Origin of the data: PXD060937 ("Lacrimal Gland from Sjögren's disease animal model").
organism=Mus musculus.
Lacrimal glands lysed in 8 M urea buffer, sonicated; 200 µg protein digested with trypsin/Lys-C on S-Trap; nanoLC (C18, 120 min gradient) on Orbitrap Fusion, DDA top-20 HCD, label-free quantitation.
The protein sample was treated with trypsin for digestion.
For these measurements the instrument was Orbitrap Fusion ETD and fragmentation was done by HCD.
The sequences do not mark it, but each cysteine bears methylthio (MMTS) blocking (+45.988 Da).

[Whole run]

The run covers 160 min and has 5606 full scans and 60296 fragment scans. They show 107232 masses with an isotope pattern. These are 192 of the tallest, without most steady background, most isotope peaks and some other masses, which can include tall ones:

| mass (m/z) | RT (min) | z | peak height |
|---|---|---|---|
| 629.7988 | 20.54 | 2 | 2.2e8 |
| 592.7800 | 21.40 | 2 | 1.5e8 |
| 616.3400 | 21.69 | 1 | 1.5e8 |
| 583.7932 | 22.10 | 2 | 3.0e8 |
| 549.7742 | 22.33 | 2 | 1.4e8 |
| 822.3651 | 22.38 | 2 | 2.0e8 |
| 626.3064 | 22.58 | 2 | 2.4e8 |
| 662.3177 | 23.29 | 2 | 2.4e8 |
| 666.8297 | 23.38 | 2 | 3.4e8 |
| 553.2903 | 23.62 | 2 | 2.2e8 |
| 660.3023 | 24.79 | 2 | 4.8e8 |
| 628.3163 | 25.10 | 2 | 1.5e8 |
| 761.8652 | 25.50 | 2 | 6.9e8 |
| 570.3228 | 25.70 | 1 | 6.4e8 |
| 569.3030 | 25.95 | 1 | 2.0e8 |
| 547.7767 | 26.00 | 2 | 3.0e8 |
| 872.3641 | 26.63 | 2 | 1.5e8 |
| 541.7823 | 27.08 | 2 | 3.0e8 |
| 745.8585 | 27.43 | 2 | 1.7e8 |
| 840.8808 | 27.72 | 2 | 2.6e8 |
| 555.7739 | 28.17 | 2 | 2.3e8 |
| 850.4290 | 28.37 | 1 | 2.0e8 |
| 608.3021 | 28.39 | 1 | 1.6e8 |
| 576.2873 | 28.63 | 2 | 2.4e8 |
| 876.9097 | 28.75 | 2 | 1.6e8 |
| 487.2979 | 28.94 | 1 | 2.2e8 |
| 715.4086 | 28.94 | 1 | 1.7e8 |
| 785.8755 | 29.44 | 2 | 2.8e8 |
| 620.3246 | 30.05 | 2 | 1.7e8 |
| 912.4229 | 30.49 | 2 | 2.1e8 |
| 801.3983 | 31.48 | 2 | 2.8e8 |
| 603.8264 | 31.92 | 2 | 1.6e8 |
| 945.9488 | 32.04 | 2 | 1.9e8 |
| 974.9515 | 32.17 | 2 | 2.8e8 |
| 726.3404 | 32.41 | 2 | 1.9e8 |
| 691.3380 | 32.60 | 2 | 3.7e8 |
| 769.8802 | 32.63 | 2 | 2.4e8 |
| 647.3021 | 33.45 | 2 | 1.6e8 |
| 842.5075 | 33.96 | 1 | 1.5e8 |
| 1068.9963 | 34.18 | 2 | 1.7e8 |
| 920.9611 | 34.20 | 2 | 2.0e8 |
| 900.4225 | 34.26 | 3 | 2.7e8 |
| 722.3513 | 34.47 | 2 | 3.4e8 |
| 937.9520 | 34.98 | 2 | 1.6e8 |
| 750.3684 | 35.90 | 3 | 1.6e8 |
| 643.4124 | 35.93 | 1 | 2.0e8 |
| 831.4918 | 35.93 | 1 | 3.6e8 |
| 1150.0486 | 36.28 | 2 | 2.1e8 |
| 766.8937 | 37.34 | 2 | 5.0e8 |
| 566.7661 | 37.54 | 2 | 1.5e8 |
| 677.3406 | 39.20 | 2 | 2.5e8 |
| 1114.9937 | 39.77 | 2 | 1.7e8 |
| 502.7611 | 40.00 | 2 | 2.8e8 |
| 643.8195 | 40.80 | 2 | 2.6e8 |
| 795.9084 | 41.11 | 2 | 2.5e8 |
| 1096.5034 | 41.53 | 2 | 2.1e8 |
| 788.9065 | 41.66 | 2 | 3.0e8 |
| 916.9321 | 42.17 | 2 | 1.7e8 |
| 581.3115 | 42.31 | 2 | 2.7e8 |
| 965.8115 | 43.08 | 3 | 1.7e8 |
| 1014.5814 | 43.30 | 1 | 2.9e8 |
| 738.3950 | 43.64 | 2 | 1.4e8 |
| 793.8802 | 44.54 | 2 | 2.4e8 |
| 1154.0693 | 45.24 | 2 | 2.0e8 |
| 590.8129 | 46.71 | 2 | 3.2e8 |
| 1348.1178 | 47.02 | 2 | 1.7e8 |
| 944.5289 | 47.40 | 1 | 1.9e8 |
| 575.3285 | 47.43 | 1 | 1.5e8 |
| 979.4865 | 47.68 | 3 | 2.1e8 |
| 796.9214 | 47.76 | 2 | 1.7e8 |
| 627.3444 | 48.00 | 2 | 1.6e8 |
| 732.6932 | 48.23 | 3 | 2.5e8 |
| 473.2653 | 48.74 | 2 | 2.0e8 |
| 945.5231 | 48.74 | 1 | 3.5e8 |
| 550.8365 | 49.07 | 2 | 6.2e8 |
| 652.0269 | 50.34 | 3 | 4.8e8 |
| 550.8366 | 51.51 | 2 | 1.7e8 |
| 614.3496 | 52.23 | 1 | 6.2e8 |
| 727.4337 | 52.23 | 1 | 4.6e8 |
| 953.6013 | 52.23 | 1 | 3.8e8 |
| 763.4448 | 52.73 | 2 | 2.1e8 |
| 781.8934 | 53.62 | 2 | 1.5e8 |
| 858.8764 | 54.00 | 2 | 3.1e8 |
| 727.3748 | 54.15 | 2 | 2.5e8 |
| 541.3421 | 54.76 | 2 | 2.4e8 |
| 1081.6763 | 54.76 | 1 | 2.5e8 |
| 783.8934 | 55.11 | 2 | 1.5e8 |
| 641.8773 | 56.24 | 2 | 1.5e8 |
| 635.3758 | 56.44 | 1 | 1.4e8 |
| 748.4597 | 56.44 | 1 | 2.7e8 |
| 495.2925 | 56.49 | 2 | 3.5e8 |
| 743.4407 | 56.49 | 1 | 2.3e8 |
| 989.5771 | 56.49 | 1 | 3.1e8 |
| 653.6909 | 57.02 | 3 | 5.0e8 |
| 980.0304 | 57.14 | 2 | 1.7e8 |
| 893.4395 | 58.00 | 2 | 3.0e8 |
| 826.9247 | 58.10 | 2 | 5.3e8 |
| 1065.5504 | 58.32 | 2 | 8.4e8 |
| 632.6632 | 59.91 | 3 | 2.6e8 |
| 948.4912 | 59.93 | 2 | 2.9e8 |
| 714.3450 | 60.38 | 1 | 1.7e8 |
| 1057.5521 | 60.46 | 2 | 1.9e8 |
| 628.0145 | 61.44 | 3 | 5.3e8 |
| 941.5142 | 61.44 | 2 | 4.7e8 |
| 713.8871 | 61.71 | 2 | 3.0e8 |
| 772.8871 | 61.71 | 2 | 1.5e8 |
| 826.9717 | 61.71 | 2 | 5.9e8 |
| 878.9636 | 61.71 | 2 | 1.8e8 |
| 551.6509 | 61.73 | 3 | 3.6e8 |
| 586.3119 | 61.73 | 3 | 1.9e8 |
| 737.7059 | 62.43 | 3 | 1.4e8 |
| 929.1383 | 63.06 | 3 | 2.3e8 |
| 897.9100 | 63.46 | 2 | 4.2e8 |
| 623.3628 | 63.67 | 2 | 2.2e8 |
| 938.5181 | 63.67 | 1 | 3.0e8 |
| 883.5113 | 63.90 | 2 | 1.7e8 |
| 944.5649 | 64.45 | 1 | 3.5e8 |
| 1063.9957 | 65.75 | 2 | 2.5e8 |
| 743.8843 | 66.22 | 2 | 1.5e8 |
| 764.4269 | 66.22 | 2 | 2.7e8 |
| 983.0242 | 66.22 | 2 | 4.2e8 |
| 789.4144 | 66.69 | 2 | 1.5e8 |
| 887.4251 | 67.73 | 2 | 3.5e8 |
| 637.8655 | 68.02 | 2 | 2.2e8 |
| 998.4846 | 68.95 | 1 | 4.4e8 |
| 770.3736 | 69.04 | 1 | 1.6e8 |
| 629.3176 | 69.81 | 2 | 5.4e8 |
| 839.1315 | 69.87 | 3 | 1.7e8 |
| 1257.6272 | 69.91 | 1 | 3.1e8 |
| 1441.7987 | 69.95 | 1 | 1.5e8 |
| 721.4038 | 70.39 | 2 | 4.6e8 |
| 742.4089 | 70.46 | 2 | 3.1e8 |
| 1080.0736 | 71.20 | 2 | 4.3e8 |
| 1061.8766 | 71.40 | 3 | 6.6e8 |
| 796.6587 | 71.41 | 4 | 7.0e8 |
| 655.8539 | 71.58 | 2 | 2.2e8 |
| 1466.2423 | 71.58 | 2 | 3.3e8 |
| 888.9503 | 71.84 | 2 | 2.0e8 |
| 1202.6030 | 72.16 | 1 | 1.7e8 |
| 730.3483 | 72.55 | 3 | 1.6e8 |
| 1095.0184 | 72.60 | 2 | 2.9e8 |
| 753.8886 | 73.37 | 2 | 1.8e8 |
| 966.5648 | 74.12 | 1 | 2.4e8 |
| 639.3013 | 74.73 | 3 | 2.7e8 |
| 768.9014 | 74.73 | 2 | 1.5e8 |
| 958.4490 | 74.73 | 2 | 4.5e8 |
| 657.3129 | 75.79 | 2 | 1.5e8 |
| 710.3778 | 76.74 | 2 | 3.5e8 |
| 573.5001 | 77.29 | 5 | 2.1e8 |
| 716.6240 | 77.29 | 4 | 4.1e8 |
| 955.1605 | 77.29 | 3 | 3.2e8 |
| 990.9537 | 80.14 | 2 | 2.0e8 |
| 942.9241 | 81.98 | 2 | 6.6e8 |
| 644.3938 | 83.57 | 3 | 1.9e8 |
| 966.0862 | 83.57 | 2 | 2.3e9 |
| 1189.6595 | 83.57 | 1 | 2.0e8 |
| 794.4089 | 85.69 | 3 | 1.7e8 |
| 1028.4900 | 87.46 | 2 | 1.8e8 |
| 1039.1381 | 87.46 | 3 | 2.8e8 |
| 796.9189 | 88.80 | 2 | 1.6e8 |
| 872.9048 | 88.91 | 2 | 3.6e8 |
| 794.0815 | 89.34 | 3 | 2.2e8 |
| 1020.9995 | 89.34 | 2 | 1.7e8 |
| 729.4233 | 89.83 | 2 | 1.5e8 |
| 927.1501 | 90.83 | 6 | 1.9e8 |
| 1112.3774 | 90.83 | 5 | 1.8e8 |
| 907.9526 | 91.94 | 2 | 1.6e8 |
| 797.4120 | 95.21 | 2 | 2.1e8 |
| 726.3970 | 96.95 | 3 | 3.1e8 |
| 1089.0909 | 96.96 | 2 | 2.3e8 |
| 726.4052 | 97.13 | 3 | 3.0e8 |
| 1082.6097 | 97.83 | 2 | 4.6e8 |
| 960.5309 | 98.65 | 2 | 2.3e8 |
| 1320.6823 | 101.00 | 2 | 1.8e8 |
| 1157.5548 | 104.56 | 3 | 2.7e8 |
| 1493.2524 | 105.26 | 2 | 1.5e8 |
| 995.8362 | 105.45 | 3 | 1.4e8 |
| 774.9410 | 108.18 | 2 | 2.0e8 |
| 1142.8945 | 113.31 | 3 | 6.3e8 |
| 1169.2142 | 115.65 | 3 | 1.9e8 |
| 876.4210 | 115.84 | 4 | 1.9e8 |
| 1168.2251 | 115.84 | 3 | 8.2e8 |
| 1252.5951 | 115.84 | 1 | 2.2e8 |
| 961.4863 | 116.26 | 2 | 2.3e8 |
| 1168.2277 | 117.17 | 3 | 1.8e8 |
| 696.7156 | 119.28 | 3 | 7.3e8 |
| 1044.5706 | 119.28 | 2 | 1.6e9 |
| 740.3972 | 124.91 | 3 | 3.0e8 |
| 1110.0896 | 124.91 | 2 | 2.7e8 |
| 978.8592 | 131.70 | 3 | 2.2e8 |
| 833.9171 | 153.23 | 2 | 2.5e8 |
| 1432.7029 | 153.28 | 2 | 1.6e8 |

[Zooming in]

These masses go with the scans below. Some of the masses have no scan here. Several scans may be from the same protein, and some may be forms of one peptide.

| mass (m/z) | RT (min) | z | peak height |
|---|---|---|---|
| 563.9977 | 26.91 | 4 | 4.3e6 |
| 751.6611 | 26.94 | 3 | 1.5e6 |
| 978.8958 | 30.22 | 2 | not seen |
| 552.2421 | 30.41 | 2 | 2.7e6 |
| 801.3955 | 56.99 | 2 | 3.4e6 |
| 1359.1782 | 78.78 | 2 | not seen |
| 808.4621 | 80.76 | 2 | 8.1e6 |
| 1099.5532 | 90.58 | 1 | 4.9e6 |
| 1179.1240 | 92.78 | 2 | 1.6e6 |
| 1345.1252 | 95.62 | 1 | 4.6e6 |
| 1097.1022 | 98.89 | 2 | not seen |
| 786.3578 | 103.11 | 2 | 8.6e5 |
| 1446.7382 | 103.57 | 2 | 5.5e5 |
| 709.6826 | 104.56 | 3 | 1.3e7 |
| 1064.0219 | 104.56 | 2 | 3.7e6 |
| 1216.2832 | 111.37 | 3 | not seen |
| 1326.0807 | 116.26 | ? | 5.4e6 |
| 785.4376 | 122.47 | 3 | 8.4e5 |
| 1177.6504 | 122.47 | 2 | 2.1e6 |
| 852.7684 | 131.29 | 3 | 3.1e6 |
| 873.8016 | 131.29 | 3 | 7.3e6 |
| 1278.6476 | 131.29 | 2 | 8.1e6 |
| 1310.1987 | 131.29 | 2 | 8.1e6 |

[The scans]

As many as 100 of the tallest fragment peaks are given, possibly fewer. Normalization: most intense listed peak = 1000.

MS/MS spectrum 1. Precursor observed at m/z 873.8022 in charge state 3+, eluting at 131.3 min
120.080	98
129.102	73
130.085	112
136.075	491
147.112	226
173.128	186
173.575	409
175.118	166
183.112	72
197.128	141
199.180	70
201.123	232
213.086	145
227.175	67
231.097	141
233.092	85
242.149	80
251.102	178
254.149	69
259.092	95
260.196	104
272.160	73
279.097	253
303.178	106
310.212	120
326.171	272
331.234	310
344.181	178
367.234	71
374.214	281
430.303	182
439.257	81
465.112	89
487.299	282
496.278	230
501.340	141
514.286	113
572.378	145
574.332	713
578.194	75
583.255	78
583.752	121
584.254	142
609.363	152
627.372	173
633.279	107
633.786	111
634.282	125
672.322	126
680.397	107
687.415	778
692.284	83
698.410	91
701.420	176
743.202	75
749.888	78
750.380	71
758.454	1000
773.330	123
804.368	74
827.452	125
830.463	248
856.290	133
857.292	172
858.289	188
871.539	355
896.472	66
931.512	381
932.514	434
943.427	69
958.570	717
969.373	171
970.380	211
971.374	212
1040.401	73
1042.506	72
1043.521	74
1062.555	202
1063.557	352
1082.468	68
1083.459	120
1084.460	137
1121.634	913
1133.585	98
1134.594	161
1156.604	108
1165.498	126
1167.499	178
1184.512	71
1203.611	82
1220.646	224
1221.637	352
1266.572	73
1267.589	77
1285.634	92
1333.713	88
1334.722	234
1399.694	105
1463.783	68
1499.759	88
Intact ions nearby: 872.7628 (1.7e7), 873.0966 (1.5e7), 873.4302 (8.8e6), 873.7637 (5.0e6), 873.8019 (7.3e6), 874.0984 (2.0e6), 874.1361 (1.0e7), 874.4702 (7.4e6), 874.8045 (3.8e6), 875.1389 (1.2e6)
Matched peaks:
- 175.118: y1 +R
- 303.178: y2 +Q
- 374.214: y3 +A
- 487.299: y4 +L
- 574.332: y5 +S
- 687.415: y6 +L
- 758.454: y7 +A
- 871.539: y8 +I
- 958.570: y9 +S
- 1121.634: y10 +Y
- 1463.783: y13 +ENV
- 231.097: b2 +ET
- 344.181: b3 +I
- 514.286: b5 +LG
- 627.372: b6 +L
- 698.410: b7 +A
- 827.452: b8 +E
- 1156.604: b11 +SLE
- 1399.694: b13 +EN
- 213.086: b2-H2O
- 326.171: b3-H2O
- 439.257: b4-H2O
- 496.278: b5-H2O
- 609.363: b6-H2O
- 680.397: b7-H2O
- 896.472: b9-H2O
- 173.128: int(SL-CO)
- 183.112: int(SL-H2O)
- 199.180: int(IL-CO)
- 201.123: int(SL)
- 227.175: int(IL)
- 233.092: int(YS-H2O)
- 242.149: int(GLA)
- 251.102: int(YS)
- 254.149: int(SIA-H2O)
- 259.092: int(EE)
- 272.160: int(SIA)
- 136.075: immonium Y
Best match: ETILGLAESLEENVYSIALSLAQR
Estimated confidence: secure, 99%
Source protein: Neuroblastoma amplified sequence (Nbas, E9Q411)

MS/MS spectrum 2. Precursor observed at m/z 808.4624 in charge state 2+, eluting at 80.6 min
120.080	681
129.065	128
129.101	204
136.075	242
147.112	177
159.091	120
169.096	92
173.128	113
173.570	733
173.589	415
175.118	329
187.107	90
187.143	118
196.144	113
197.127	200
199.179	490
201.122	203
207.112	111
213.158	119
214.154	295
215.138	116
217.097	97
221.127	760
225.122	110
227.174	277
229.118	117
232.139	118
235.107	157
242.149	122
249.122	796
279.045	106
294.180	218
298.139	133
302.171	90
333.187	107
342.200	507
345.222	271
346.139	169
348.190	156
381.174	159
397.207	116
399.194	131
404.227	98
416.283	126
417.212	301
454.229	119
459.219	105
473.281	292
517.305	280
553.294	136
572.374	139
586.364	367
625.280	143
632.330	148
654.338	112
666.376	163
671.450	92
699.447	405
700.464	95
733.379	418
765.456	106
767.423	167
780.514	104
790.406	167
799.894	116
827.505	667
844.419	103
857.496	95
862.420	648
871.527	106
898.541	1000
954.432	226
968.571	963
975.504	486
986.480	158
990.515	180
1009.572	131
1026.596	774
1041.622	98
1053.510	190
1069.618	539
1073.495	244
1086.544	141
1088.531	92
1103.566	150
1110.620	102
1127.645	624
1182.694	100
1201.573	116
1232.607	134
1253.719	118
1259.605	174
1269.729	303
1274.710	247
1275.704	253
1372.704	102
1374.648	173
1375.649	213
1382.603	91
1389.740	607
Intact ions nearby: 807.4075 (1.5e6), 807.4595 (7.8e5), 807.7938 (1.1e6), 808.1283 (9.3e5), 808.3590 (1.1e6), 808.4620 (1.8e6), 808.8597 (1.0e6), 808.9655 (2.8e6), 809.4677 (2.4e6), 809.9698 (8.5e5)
Matched peaks:
- 175.118: y1 +R
- 345.222: y3 +GL
- 473.281: y4 +Q
- 586.364: y5 +L
- 699.447: y6 +L
- 827.505: y7 +Q
- 898.541: y8 +A
- 1026.596: y9 +Q
- 1127.645: y10 +T
- 1274.710: y11 +F
- 1389.740: y12 +D
- 227.174: b2 +LL
- 342.200: b3 +D
- 1009.572: y9-NH3
- 1110.620: y10-NH3
- 1372.704: y12-NH3
- 199.179: a2
- 120.080: immonium F
- 1275.704: y11 isotope
Best match: LLDFTQAQLLQGLR
Estimated confidence: secure, 99%
Source protein: Neuroblastoma amplified sequence (Nbas, E9Q411)

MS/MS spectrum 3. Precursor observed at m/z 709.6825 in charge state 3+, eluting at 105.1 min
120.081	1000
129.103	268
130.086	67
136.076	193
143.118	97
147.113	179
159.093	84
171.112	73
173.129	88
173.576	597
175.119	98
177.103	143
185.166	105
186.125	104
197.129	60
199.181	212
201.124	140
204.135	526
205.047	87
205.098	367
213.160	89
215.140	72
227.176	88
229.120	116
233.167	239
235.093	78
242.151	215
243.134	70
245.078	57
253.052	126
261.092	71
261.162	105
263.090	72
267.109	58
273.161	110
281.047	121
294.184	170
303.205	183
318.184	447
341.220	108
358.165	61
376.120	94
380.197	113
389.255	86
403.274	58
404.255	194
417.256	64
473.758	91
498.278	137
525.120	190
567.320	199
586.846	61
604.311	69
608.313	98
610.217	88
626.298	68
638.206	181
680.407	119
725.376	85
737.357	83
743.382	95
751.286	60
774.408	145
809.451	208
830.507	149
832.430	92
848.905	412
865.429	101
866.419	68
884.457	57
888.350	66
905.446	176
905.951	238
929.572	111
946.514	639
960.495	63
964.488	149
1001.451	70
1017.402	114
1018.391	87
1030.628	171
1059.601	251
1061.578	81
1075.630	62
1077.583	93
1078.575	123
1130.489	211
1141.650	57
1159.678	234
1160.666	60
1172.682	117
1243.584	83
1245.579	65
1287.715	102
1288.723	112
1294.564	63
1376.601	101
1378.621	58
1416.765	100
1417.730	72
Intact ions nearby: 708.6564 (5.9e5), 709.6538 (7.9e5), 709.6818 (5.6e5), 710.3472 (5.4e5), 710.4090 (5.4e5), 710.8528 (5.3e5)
Matched peaks:
- 147.113: y1 +K
- 204.135: y2 +G
- 303.205: y3 +V
- 404.255: y4 +T
- 567.320: y5 +Y
- 680.407: y6 +I
- 809.451: y7 +E
- 946.514: y8 +H
- 473.758: y8++
- 1059.601: y9 +I
- 1172.682: y10 +L
- 586.846: y10++
- 1287.715: y11 +D
- 1416.765: y12 +E
- 774.408: y13++ +M
- 848.905: y14++ +C
- 905.446: y15++ +I
- 205.098: b2 +FG
- 318.184: b3 +I
- 129.103: y1-H2O
- 130.086: y1-NH3
- 186.125: y2-H2O
- 177.103: a2
- 358.165: int(EDL)
- 376.120: int(MED)
- 380.197: int(IHE)
- 525.120: int(CMED)
- 120.081: immonium F
- 136.076: immonium Y
- 905.951: y15++ isotope
- 1288.723: y11 isotope
Best match: FGIICMEDLIHEIYTVGK
Estimated confidence: secure, 99%
Source protein: Large ribosomal subunit protein uL30 (Rpl7, P14148)

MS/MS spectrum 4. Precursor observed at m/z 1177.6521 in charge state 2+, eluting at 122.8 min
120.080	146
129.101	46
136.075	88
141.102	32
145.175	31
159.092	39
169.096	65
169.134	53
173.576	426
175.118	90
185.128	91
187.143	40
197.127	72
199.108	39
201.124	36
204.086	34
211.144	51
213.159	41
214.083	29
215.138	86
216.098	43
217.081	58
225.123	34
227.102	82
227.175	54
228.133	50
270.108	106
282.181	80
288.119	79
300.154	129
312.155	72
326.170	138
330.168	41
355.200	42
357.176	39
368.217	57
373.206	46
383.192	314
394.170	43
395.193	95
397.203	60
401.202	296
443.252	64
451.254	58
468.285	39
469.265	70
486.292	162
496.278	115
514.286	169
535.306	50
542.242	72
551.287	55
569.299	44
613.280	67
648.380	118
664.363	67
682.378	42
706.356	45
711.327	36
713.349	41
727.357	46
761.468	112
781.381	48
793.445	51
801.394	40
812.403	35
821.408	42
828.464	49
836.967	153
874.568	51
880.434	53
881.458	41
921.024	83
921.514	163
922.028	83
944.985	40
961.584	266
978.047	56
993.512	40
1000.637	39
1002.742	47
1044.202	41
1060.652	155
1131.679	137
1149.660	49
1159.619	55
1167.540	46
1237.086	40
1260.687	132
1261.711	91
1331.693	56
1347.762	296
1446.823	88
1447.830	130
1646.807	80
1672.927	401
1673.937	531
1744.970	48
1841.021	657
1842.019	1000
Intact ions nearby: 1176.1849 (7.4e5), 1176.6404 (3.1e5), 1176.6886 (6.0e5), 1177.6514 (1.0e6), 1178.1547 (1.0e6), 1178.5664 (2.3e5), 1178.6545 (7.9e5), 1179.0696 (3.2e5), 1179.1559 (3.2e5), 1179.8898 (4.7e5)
Matched peaks:
- 175.118: y1 +R
- 535.306: y4 +NFV
- 648.380: y5 +L
- 761.468: y6 +I
- 961.584: y8 +SL
- 1060.652: y9 +V
- 1131.679: y10 +A
- 1347.762: y12 +SE
- 1446.823: y13 +V
- 1672.927: y15 +PE
- 836.967: y15++
- 1841.021: y17 +PA
- 921.024: y17++
- 185.128: b2 +LA
- 300.154: b3 +D
- 401.202: b4 +T
- 514.286: b5 +L
- 682.378: b7 +PA
- 828.464: y15-NH3++
- 383.192: b4-H2O
- 496.278: b5-H2O
- 664.363: b7-H2O
- 373.206: a4
- 486.292: a5
- 270.108: int(ADT-H2O)
- 282.181: int(LPA)
- 288.119: int(ADT)
- 312.155: int(DTL-H2O)
- 326.170: int(PEV)
- 330.168: int(DTL)
- 395.193: int(PAPE)
- 542.242: int(PEVSE)
- 613.280: int(PEVSEA)
- 120.080: immonium F
- 1447.830: y13 isotope
- 1673.937: y15 isotope
- 1842.019: y17 isotope
Best match: LADTLPAPEVSEAVSLILNFVR
Estimated confidence: secure, 99%
Source protein: WD repeat- and FYVE domain-containing protein 4 (Wdfy4, E9Q2M9)

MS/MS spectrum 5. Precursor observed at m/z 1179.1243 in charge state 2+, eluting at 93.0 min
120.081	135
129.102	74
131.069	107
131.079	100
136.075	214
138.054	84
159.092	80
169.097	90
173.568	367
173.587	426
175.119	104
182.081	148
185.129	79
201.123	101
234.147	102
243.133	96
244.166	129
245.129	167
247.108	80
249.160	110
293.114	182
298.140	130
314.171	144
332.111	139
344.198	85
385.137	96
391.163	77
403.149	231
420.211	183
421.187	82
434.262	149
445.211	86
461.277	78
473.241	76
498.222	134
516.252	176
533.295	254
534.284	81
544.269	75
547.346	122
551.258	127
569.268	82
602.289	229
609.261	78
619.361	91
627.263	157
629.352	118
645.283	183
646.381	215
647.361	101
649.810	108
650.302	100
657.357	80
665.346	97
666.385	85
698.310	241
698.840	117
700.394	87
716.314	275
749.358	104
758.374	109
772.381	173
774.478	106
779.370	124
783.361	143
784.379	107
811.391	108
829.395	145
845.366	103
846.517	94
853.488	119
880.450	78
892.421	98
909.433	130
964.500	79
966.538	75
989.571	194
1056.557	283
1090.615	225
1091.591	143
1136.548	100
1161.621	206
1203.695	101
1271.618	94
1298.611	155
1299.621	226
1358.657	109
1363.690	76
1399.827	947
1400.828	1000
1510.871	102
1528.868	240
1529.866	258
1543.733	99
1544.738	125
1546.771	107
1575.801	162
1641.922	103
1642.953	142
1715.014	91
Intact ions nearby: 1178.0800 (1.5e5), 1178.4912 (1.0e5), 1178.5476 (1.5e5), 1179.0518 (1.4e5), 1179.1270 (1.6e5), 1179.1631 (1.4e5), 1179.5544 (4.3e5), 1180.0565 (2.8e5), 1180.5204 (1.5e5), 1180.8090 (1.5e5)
Matched peaks:
- 234.147: y2 +SK
- 434.262: y4 +SI
- 547.346: y5 +L
- 774.478: y7 +NI
- 989.571: y9 +SQ
- 1090.615: y10 +T
- 1203.695: y11 +L
- 1399.827: y13 +PV
- 1528.868: y14 +E
- 332.111: b3 +SED
- 403.149: b4 +A
- 645.283: b6 +LE
- 716.314: b7 +A
- 829.395: b8 +L
- 129.102: y1-H2O
- 1510.871: y14-H2O
- 385.137: b4-H2O
- 498.222: b5-H2O
- 627.263: b6-H2O
- 698.310: b7-H2O
- 811.391: b8-H2O
- 1136.548: b11-H2O
- 314.171: int(ALE)
- 1400.828: y13 isotope
- 1529.866: y14 isotope
Best match: SEDALEALEPVLTSQNILSISK
Estimated confidence: secure, 99%
Source protein: Neuroblastoma amplified sequence (Nbas, E9Q411)

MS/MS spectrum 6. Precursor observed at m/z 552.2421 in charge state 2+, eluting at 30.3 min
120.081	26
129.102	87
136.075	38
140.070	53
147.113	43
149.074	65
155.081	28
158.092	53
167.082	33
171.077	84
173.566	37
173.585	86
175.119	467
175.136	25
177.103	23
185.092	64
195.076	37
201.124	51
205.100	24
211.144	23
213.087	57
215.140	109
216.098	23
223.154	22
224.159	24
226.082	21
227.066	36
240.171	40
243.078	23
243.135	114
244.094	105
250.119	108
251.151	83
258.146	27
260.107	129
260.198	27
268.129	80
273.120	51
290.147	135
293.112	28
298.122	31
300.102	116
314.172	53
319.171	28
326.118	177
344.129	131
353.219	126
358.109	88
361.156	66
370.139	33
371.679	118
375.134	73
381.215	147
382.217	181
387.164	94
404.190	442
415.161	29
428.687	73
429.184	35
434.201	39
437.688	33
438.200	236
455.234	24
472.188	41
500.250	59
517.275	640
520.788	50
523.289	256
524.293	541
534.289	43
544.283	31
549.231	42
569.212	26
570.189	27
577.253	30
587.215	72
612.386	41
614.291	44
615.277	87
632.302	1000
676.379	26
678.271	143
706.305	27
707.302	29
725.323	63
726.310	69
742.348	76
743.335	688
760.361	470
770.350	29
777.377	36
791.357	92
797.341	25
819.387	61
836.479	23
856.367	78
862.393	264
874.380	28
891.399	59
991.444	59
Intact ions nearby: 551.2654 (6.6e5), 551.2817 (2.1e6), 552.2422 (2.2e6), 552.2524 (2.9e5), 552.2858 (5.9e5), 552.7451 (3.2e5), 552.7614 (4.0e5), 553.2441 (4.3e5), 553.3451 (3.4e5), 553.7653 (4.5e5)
Matched peaks:
- 175.119: y1 +R
- 290.147: y2 +D
- 404.190: y3 +N
- 517.275: y4 +L
- 632.302: y5 +D
- 760.361: y6 +Q
- 891.399: y7 +M
- 213.087: b2 +[Gln->pyro-Glu]-QT
- 344.129: b3 +M
- 472.188: b4 +Q
- 587.215: b5 +D
- 158.092: y1-NH3
- 273.120: y2-NH3
- 387.164: y3-NH3
- 500.250: y4-NH3
- 614.291: y5-H2O
- 615.277: y5-NH3
- 742.348: y6-H2O
- 743.335: y6-NH3
- 371.679: y6-H2O++
- 874.380: y7-NH3
- 437.688: y7-NH3++
- 195.076: b2-H2O
- 326.118: b3-H2O
- 570.189: b5-NH3
- 185.092: a2
- 216.098: int(QD-CO)
- 244.094: int(QD)
- 260.107: int(MQ)
- 361.156: int(TMQ)
- 375.134: int(MQD)
Best match: [Gln->pyro-Glu]-QTMQDLNDR
Estimated confidence: secure, 99%
Source protein: Keratin, type I cytoskeletal 24 (Krt24, A1L317) (or a close relative), a common contaminant

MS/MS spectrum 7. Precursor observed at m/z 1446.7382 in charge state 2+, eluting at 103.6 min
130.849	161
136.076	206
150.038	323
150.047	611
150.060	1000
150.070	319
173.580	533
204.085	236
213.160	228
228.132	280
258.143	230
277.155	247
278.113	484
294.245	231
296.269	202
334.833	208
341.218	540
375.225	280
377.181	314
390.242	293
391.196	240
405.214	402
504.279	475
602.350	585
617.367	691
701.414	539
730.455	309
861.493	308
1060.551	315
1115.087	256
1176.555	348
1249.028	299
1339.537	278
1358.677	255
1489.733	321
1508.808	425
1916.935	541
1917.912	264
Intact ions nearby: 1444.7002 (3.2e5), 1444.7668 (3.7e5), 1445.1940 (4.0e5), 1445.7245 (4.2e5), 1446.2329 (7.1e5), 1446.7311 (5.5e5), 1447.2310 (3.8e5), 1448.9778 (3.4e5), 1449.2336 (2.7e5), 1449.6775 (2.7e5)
Matched peaks:
- 375.225: y3 +VEK
- 602.350: y5 +NI
- 701.414: y6 +V
- 1060.551: y9 +DML
- 1489.733: y13
- 1916.935: y17
- 213.160: b2 +LV
- 341.218: b3 +Q
- 504.279: b4 +Y
- 617.367: b5 +L
- 730.455: b6 +L
- 861.493: b7 +M
- 258.143: y2-H2O
- 1358.677: y11-NH3
- 277.155: int(YL)
- 391.196: int(VQY)
- 405.214: int(QYL)
- 136.076: immonium Y
Best match: LVQYLLMNPTNDGGQ[Deamidated]WDMLVNIVEK with an M+1 precursor
Estimated confidence: favoured, 65%
Alternatives: LVQYLLMNPTNDGGQWDMLVNIVEK with an M+2 precursor - outside chance, 15%; LVQYLLMNPTN[Deamidated]DGGQWDMLVNIVEK with an M+1 precursor - outside chance, 10%
Source protein: Bleomycin hydrolase (Blmh, Q8R016)

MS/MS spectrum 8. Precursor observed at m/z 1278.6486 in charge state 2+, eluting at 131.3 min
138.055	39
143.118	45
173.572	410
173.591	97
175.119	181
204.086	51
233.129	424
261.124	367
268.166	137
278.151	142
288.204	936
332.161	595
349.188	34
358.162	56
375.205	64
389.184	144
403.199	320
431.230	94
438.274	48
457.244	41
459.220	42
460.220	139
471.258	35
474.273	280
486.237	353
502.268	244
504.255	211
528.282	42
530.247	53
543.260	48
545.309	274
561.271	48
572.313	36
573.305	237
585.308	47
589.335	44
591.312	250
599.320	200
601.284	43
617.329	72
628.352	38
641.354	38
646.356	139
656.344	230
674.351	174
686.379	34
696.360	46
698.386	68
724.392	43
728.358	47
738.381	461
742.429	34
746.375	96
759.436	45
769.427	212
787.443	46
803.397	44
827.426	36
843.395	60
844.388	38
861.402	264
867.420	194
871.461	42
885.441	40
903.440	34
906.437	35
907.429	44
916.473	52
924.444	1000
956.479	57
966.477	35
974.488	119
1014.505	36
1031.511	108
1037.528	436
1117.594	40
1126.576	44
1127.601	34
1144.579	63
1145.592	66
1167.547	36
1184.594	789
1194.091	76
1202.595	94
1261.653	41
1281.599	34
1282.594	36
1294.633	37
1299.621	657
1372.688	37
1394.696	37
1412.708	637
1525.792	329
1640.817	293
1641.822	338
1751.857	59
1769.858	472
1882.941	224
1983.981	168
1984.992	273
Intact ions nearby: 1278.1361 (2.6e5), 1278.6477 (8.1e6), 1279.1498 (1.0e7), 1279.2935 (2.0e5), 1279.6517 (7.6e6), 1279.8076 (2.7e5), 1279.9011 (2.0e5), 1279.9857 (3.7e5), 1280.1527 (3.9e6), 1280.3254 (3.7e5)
Matched peaks:
- 175.119: y1 +R
- 288.204: y2 +I
- 591.312: y5 +STD
- 738.381: y6 +F
- 867.420: y7 +E
- 924.444: y8 +G
- 1037.528: y9 +L
- 1184.594: y10 +F
- 1299.621: y11 +D
- 1412.708: y12 +L
- 1525.792: y13 +I
- 1640.817: y14 +D
- 1769.858: y15 +E
- 885.441: y15++
- 1882.941: y16 +I
- 1983.981: y17 +T
- 268.166: b3 +GLP
- 431.230: b4 +Y
- 502.268: b5 +A
- 573.305: b6 +A
- 674.351: b7 +T
- 787.443: b8 +I
- 916.473: b9 +E
- 1031.511: b10 +D
- 1144.579: b11 +I
- 1372.688: b13 +LD
- 906.437: y8-H2O
- 907.429: y8-NH3
- 1281.599: y11-H2O
- 1282.594: y11-NH3
- 1394.696: y12-H2O
- 1751.857: y15-H2O
- 656.344: b7-H2O
- 769.427: b8-H2O
- 1126.576: b11-H2O
- 143.118: a2
- 474.273: a5
- 545.309: a6
- 646.356: a7
- 759.436: a8
- 233.129: int(PY-CO)
- 261.124: int(PY)
- 332.161: int(PYA)
- 358.162: int(IED)
- 403.199: int(PYAA)
- 617.329: int(PYAATI)
- 1145.592: b11 isotope
- 1641.822: y14 isotope
- 1984.992: y17 isotope
Best match: GLPYAATIEDILDFLGEFSTDIR
Estimated confidence: secure, 99%
Source protein: Epithelial splicing regulatory protein 1 (Esrp1, Q3US41)

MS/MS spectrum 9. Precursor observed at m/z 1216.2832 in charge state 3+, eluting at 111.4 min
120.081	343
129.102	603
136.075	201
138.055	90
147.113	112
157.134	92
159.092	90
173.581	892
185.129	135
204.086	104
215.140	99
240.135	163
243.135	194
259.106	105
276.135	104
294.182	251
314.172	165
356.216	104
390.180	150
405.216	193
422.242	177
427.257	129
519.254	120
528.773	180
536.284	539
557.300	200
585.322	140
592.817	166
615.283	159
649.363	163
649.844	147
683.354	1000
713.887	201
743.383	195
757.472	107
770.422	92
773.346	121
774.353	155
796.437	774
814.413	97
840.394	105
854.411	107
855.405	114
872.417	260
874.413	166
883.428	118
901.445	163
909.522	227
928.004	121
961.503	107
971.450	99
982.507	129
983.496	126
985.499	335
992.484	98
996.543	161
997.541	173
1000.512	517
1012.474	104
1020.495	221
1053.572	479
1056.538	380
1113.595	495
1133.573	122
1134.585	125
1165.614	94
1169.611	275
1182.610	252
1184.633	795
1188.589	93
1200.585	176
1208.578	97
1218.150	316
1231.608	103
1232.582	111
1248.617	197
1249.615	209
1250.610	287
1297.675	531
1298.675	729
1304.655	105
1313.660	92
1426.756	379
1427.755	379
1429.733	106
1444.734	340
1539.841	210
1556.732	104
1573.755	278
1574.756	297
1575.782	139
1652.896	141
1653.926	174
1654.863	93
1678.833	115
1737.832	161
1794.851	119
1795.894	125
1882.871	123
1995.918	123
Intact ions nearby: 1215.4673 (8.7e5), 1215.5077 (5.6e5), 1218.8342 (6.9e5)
Matched peaks:
- 147.113: y1 +K
- 294.182: y2 +F
- 422.242: y3 +Q
- 536.284: y4 +N
- 683.354: y5 +F
- 796.437: y6 +I
- 909.522: y7 +I
- 996.543: y8 +S
- 1053.572: y9 +G
- 1182.610: y10 +E
- 1444.734: y12 +FD
- 1573.755: y13 +E
- 743.383: b7
- 814.413: b8 +A
- 901.445: b9 +S
- 1000.512: b10 +V
- 1113.595: b11 +I
- 557.300: b11++
- 1184.633: b12 +A
- 592.817: b12++
- 649.363: b13++ +L
- 1426.756: b14 +E
- 713.887: b14++
- 1539.841: b15 +L
- 770.422: b15++
- 129.102: y1-H2O
- 405.216: y3-NH3
- 519.254: y4-NH3
- 1556.732: y13-NH3
- 883.428: b9-H2O
- 982.507: b10-H2O
- 983.496: b10-NH3
- 157.134: int(IA-CO)
- 185.129: int(IA)
- 215.140: int(LE-CO)
- 243.135: int(LE)
- 259.106: int(NSG)
- 276.135: int(QF)
- 314.172: int(ALE)
- 356.216: int(LEL)
- 390.180: int(FNQ)
- 427.257: int(IALE)
- 120.081: immonium F
- 136.075: immonium Y
- 997.541: y8 isotope
- 1427.755: b14 isotope
- 1574.756: y13 isotope
Best match: KPPTFGDASVIALELLNSGYEFDEGSIIFNQFK
Estimated confidence: secure, 99%
Source protein: ATP synthase F(1) complex subunit gamma, mitochondrial (Atp5f1c, Q91VR2)

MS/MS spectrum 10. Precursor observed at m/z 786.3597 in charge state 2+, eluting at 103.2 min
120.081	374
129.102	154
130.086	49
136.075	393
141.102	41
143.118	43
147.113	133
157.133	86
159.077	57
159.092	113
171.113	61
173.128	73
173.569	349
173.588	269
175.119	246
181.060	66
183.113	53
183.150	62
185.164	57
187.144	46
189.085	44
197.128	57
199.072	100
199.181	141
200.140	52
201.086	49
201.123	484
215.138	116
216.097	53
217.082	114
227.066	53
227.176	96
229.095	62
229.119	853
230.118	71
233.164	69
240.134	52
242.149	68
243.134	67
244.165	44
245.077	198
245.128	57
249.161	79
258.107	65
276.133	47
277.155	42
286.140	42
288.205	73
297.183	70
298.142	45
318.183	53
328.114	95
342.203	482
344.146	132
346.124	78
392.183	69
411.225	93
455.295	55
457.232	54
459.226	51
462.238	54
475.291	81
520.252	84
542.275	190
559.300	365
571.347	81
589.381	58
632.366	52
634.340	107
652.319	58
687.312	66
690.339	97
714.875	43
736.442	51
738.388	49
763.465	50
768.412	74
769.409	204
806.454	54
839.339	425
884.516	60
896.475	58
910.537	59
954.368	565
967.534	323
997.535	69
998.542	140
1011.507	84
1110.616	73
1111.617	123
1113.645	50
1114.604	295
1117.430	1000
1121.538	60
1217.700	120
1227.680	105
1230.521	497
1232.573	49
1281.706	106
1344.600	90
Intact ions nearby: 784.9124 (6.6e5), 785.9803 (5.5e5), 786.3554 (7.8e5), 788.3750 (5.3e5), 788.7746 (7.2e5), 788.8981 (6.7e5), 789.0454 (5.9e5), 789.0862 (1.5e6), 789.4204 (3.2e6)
Matched peaks:
- 175.119: y1 +R
- 559.300: y4 +PWT
- 690.339: y5 +M
- 839.339: y6 +C
- 954.368: y7 +D
- 1117.430: y8 +Y
- 1230.521: y9 +L
- 229.119: b2 +DL
- 342.203: b3 +L
- 455.295: b4 +L
- 542.275: y4-NH3
- 201.123: a2
- 199.181: int(LL-CO)
- 227.176: int(LL)
- 249.161: int(LY-CO)
- 277.155: int(LY)
- 392.183: int(LYD)
- 136.075: immonium Y
- 159.092: immonium W
Best match: DLLLYDCMPWTR
Estimated confidence: probable, 90%
Source protein: Beta-2-syntrophin (Sntb2, Q61235)
Another precursor seems to contribute: ESEIIDFFLGASLK/2 at m/z 784.92, with y1 147.113, b2 217.082, b3 346.124, y5 475.291, y9 997.535, y10 1110.616

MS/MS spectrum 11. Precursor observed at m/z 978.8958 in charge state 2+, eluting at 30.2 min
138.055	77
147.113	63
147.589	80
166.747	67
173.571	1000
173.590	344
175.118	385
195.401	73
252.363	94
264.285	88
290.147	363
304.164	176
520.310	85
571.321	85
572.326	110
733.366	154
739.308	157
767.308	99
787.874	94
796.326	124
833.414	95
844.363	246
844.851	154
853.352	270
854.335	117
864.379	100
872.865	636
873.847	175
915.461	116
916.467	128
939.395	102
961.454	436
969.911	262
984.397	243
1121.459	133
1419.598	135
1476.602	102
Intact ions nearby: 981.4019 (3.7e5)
Matched peaks:
- 175.118: y1 +R
- 290.147: y2 +D
- 739.308: y6
- 796.326: y7 +G
- 853.352: y8 +G
- 984.397: y9 +M
- 1121.459: y10 +H
- 1419.598: y14
- 1476.602: y15 +G
- 767.308: y16++ +G
- 844.363: y18++ +PG
- 872.865: y19++ +G
- 969.911: parent-H2O++
Best match: PDGPGGGPGGSHMGGNYGDDR
Estimated confidence: secure, 99%
Source protein: RNA-binding protein FUS (Fus, P56959)

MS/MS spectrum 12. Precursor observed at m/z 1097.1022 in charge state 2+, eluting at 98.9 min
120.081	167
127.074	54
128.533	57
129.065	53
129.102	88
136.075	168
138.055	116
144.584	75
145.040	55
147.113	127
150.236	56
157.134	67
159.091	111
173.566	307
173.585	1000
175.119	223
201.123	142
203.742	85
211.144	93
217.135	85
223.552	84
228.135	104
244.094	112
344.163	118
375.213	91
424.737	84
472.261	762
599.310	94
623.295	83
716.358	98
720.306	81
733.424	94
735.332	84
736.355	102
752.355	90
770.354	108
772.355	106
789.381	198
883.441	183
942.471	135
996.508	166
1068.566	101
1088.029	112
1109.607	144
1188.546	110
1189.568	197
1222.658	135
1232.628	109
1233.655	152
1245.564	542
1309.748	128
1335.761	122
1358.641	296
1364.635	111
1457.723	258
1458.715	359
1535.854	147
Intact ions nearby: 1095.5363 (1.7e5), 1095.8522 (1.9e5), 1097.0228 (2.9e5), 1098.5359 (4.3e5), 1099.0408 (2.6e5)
Matched peaks:
- 147.113: y1 +K
- 375.213: y3 +PM
- 472.261: y4 +P
- 1309.748: y11
- 770.354: b6
- 883.441: b7 +L
- 996.508: b8 +I
- 1109.607: b9 +L
- 1335.761: b11 +LL
- 129.102: y1-H2O
- 201.123: a2
- 120.081: immonium F
- 159.091: immonium W
Best match: EVEFQHLILLLQAWPPMK with an M+1 precursor
Estimated confidence: favoured, 65%
Source protein: Neuroblastoma amplified sequence (Nbas, E9Q411), if the peptide is right

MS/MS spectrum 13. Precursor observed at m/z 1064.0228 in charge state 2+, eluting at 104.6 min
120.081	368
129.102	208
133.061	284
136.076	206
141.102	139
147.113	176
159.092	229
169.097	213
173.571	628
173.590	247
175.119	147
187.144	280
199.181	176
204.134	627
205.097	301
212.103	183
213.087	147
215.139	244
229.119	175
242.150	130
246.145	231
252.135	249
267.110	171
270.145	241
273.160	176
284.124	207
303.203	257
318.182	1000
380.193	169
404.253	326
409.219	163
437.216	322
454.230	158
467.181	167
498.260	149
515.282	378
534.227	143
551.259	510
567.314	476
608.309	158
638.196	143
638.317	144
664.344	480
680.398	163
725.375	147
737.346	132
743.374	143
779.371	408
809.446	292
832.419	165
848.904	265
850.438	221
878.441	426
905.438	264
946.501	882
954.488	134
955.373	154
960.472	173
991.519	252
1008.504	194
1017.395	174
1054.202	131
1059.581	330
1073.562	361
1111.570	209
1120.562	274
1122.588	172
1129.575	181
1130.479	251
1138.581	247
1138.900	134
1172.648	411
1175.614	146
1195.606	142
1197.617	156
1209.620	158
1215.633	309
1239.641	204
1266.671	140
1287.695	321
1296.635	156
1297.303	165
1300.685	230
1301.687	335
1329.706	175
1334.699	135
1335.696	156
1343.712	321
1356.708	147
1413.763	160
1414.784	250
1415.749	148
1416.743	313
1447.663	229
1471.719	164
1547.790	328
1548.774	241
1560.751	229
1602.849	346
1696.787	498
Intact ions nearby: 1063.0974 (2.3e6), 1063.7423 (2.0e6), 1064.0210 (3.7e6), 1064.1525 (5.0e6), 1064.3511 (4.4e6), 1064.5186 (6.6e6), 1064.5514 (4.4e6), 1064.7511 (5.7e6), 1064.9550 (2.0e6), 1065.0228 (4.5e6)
Same neutral mass as scan 3, at another charge. Shared peaks include scan 3's y6, y7, y8, y9, y11, y12, y14++ and y15++.
Matched peaks:
- 147.113: y1 +K
- 204.134: y2 +G
- 303.203: y3 +V
- 404.253: y4 +T
- 567.314: y5 +Y
- 680.398: y6 +I
- 809.446: y7 +E
- 946.501: y8 +H
- 1059.581: y9 +I
- 1287.695: y11 +DL
- 1416.743: y12 +E
- 1547.790: y13 +M
- 1696.787: y14 +C
- 848.904: y14++
- 905.438: y15++ +I
- 205.097: b2 +FG
- 318.182: b3 +I
- 955.373: b8
- 1447.663: b12
- 1560.751: b13 +I
- 129.102: y1-H2O
- 380.193: int(IHE)
- 120.081: immonium F
- 136.076: immonium Y
Best match: FGIICMEDLIHEIYTVGK
Estimated confidence: secure, 99%
Source protein: Large ribosomal subunit protein uL30 (Rpl7, P14148)

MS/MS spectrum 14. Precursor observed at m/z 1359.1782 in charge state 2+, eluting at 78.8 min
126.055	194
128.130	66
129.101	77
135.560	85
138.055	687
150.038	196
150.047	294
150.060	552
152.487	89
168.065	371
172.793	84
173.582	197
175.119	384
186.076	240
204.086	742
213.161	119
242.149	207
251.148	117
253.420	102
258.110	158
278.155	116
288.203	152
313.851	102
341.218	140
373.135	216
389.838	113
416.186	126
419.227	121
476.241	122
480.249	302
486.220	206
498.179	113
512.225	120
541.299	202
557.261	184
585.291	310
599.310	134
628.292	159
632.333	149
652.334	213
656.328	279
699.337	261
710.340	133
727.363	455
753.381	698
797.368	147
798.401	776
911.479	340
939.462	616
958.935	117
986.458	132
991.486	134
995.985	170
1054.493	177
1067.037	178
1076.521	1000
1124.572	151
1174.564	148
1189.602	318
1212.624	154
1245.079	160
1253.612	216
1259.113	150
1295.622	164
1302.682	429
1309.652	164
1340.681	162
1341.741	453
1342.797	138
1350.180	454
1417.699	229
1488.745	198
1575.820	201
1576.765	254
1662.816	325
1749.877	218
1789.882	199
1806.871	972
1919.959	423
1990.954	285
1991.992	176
Matched peaks:
- 278.155: y2 +MK
- 480.249: y4 +TT
- 652.334: y6 +TA
- 753.381: y7 +T
- 939.462: y8 +W
- 1076.521: y9 +H
- 1189.602: y10 +L
- 1302.682: y11 +L
- 1417.699: y12 +D
- 1488.745: y13 +A
- 1662.816: y15 +SS
- 1749.877: y16 +S
- 1806.871: y17 +G
- 1919.959: y18 +L
- 995.985: y19++ +A
- 1067.037: y21++ +AA
- 1124.572: y22++ +D
- 1309.652: y25++ +LQE
- 213.161: b2 +VL
- 341.218: b3 +Q
- 585.291: b5 +ED
- 656.328: b6 +A
- 727.363: b7 +A
- 798.401: b8 +A
- 911.479: b9 +L
- 129.101: y1-H2O
- 710.340: b7-NH3
- 1350.180: parent-H2O++
- 242.149: int(LQ)
- 258.110: int(QE)
- 373.135: int(QED)
- 486.220: int(LQED)
Best match: VLQEDAAALGSSSADLLHWTTATTMK
Estimated confidence: secure, 99%
Source protein: Neuroblastoma amplified sequence (Nbas, E9Q411)

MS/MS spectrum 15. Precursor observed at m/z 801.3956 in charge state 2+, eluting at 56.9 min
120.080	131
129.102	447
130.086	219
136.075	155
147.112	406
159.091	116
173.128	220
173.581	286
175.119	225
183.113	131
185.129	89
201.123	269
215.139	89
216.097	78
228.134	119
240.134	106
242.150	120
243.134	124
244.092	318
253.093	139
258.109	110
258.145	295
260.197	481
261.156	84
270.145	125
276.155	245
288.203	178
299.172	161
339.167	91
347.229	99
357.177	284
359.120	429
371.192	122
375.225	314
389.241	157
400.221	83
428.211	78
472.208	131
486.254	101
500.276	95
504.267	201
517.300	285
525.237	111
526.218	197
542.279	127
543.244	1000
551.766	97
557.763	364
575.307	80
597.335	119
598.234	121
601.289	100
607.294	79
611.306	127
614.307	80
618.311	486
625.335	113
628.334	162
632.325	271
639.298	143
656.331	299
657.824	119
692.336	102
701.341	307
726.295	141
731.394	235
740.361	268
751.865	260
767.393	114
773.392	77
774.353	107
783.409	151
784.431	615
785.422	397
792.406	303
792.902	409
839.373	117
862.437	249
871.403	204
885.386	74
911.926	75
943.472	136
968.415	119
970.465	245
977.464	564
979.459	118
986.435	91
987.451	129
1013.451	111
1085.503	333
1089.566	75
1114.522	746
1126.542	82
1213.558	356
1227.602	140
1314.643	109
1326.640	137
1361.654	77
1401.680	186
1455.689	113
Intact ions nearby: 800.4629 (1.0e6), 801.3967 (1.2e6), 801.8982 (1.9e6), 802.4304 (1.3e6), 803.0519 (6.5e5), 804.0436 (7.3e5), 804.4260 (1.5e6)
Matched peaks:
- 147.112: y1 +K
- 276.155: y2 +E
- 389.241: y3 +L
- 517.300: y4 +Q
- 632.325: y5 +D
- 731.394: y6 +V
- 862.437: y7 +M
- 977.464: y8 +D
- 1114.522: y9 +H
- 557.763: y9++
- 1227.602: y10 +L
- 614.307: y10++
- 1314.643: y11 +S
- 657.824: y11++
- 1401.680: y12 +S
- 701.341: y12++
- 751.865: y13++ +T
- 201.123: b2 +VT
- 625.335: b6
- 740.361: b7 +D
- 871.403: b8 +M
- 970.465: b9 +V
- 1085.503: b10 +D
- 543.244: b10++
- 1213.558: b11 +Q
- 1326.640: b12 +L
- 1455.689: b13 +E
- 129.102: y1-H2O
- 130.086: y1-NH3
- 258.145: y2-H2O
- 500.276: y4-NH3
- 692.336: y12-H2O++
- 183.113: b2-H2O
- 270.145: b3-H2O
- 357.177: b4-H2O
- 173.128: a2
- 597.335: a6
- 215.139: int(LE-CO)
- 216.097: int(DQ-CO)
- 242.150: int(QL)
- 243.134: int(LE)
- 244.092: int(DQ)
- 253.093: int(HD)
- 371.192: int(QLE)
Best match: VTSSLHDMVDQLEK
Estimated confidence: secure, 99%
Source protein: Neuroblastoma amplified sequence (Nbas, E9Q411)

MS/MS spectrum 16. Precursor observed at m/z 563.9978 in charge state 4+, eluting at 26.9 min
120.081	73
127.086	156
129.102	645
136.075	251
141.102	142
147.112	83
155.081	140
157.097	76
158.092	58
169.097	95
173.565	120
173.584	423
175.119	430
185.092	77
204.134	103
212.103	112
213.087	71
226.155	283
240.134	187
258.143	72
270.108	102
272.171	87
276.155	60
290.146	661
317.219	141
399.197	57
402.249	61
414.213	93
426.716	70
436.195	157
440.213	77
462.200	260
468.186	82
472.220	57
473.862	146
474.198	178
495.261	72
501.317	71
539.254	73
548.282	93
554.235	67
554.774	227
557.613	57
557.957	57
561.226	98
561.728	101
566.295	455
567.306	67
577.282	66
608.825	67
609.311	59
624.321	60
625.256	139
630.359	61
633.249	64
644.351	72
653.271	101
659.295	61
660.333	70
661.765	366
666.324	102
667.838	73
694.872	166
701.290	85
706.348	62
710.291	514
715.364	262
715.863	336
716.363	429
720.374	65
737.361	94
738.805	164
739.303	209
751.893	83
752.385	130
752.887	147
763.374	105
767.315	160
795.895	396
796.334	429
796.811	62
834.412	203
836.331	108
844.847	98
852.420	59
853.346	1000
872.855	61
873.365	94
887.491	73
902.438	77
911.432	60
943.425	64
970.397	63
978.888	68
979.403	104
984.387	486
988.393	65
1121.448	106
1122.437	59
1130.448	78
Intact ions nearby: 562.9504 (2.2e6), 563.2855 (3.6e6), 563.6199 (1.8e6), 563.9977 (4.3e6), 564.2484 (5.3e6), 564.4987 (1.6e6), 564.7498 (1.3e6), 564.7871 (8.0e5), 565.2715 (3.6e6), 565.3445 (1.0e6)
Against scan 11, the neutral mass is about 296.19 Da heavier. The peaks in common include that scan's y2, y6, y7, y8, y9, y10, y16++ and y19++.
Matched peaks:
- 175.119: y1 +R
- 290.146: y2 +D
- 462.200: y4 +GD
- 625.256: y5 +Y
- 739.303: y6 +N
- 796.334: y7 +G
- 853.346: y8 +G
- 984.387: y9 +M
- 1121.448: y10 +H
- 561.226: y10++
- 633.249: y12++ +GS
- 661.765: y13++ +G
- 710.291: y14++ +P
- 473.862: y14+++
- 738.805: y15++ +G
- 767.315: y16++ +G
- 872.855: y19++ +GPG
- 978.888: y21++ +PD
- 169.097: b2 +AP
- 566.295: b6
- 720.374: b8 +PG
- 834.412: b10 +GG
- 158.092: y1-NH3
- 836.331: y8-NH3
- 701.290: y14-H2O++
- 970.397: y21-NH3++
- 548.282: b6-H2O
- 141.102: a2
- 127.086: int(GP-CO)
- 155.081: int(GP)
- 185.092: int(PD-CO)
- 212.103: int(GPG)
- 213.087: int(PD)
- 226.155: int(PK)
- 270.108: int(PDG)
- 436.195: int(PGGSH)
- 495.261: int(PKPDG)
- 136.075: immonium Y
- 474.198: y14+++ isotope
- 561.728: y10++ isotope
Best match: APKPDGPGGGPGGSHMGGNYGDDR
Estimated confidence: secure, 99%
Source protein: RNA-binding protein FUS (Fus, P56959)
Another precursor seems to contribute: EKPSTEEEKEVGGLR/3 at m/z 563.29, with b2 258.143, y4 402.249, y5 501.317, y6 630.359, y8 887.491

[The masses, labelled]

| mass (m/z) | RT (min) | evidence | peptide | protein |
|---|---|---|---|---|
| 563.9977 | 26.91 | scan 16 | APKPDGPGGGPGGSHMGGNYGDDR | Fus |
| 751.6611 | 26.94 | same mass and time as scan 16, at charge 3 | APKPDGPGGGPGGSHMGGNYGDDR | Fus |
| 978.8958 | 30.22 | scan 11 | PDGPGGGPGGSHMGGNYGDDR | Fus |
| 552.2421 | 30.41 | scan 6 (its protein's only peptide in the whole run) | [Gln->pyro-Glu]-QTMQDLNDR | Krt24 (or a close relative), a contaminant (rests on one peptide) |
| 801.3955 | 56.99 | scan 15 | VTSSLHDMVDQLEK | Nbas |
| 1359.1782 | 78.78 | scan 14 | VLQEDAAALGSSSADLLHWTTATTMK | Nbas |
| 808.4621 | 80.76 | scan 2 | LLDFTQAQLLQGLR | Nbas |
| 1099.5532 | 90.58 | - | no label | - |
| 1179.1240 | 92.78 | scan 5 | SEDALEALEPVLTSQNILSISK | Nbas |
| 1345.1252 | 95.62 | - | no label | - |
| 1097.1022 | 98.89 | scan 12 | EVEFQHLILLLQAWPPMK with an M+1 precursor (uncertain) | Nbas, if the peptide is right |
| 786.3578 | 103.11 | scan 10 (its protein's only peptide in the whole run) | DLLLYDCMPWTR | Sntb2 (rests on one peptide) |
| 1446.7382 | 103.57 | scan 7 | LVQYLLMNPTNDGGQ[Deamidated]WDMLVNIVEK with an M+1 precursor (uncertain) | Blmh |
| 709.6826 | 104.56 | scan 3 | FGIICMEDLIHEIYTVGK | Rpl7 |
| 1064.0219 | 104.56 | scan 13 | FGIICMEDLIHEIYTVGK | Rpl7 |
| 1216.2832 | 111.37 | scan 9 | KPPTFGDASVIALELLNSGYEFDEGSIIFNQFK | Atp5f1c |
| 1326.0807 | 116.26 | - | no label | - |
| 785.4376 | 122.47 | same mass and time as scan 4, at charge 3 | LADTLPAPEVSEAVSLILNFVR | Wdfy4 |
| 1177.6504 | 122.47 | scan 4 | LADTLPAPEVSEAVSLILNFVR | Wdfy4 |
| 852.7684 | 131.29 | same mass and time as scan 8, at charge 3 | GLPYAATIEDILDFLGEFSTDIR | Esrp1 |
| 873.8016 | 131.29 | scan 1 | ETILGLAESLEENVYSIALSLAQR | Nbas |
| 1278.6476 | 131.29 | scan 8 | GLPYAATIEDILDFLGEFSTDIR | Esrp1 |
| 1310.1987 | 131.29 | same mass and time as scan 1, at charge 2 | ETILGLAESLEENVYSIALSLAQR | Nbas |

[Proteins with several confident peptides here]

- Scans 1, 2, 5, 14 and 15: 5 peptides of Neuroblastoma amplified sequence (Nbas, E9Q411). These scans cover residues 1028-1041, 1388-1413, 1624-1637, 1654-1677 and 1792-1813 of its 2356 residues. Scan 12 may belong here too.
- Scans 11 and 16: 2 peptides of RNA-binding protein FUS (Fus, P56959). These scans cover residues 442-465 of its 518 residues.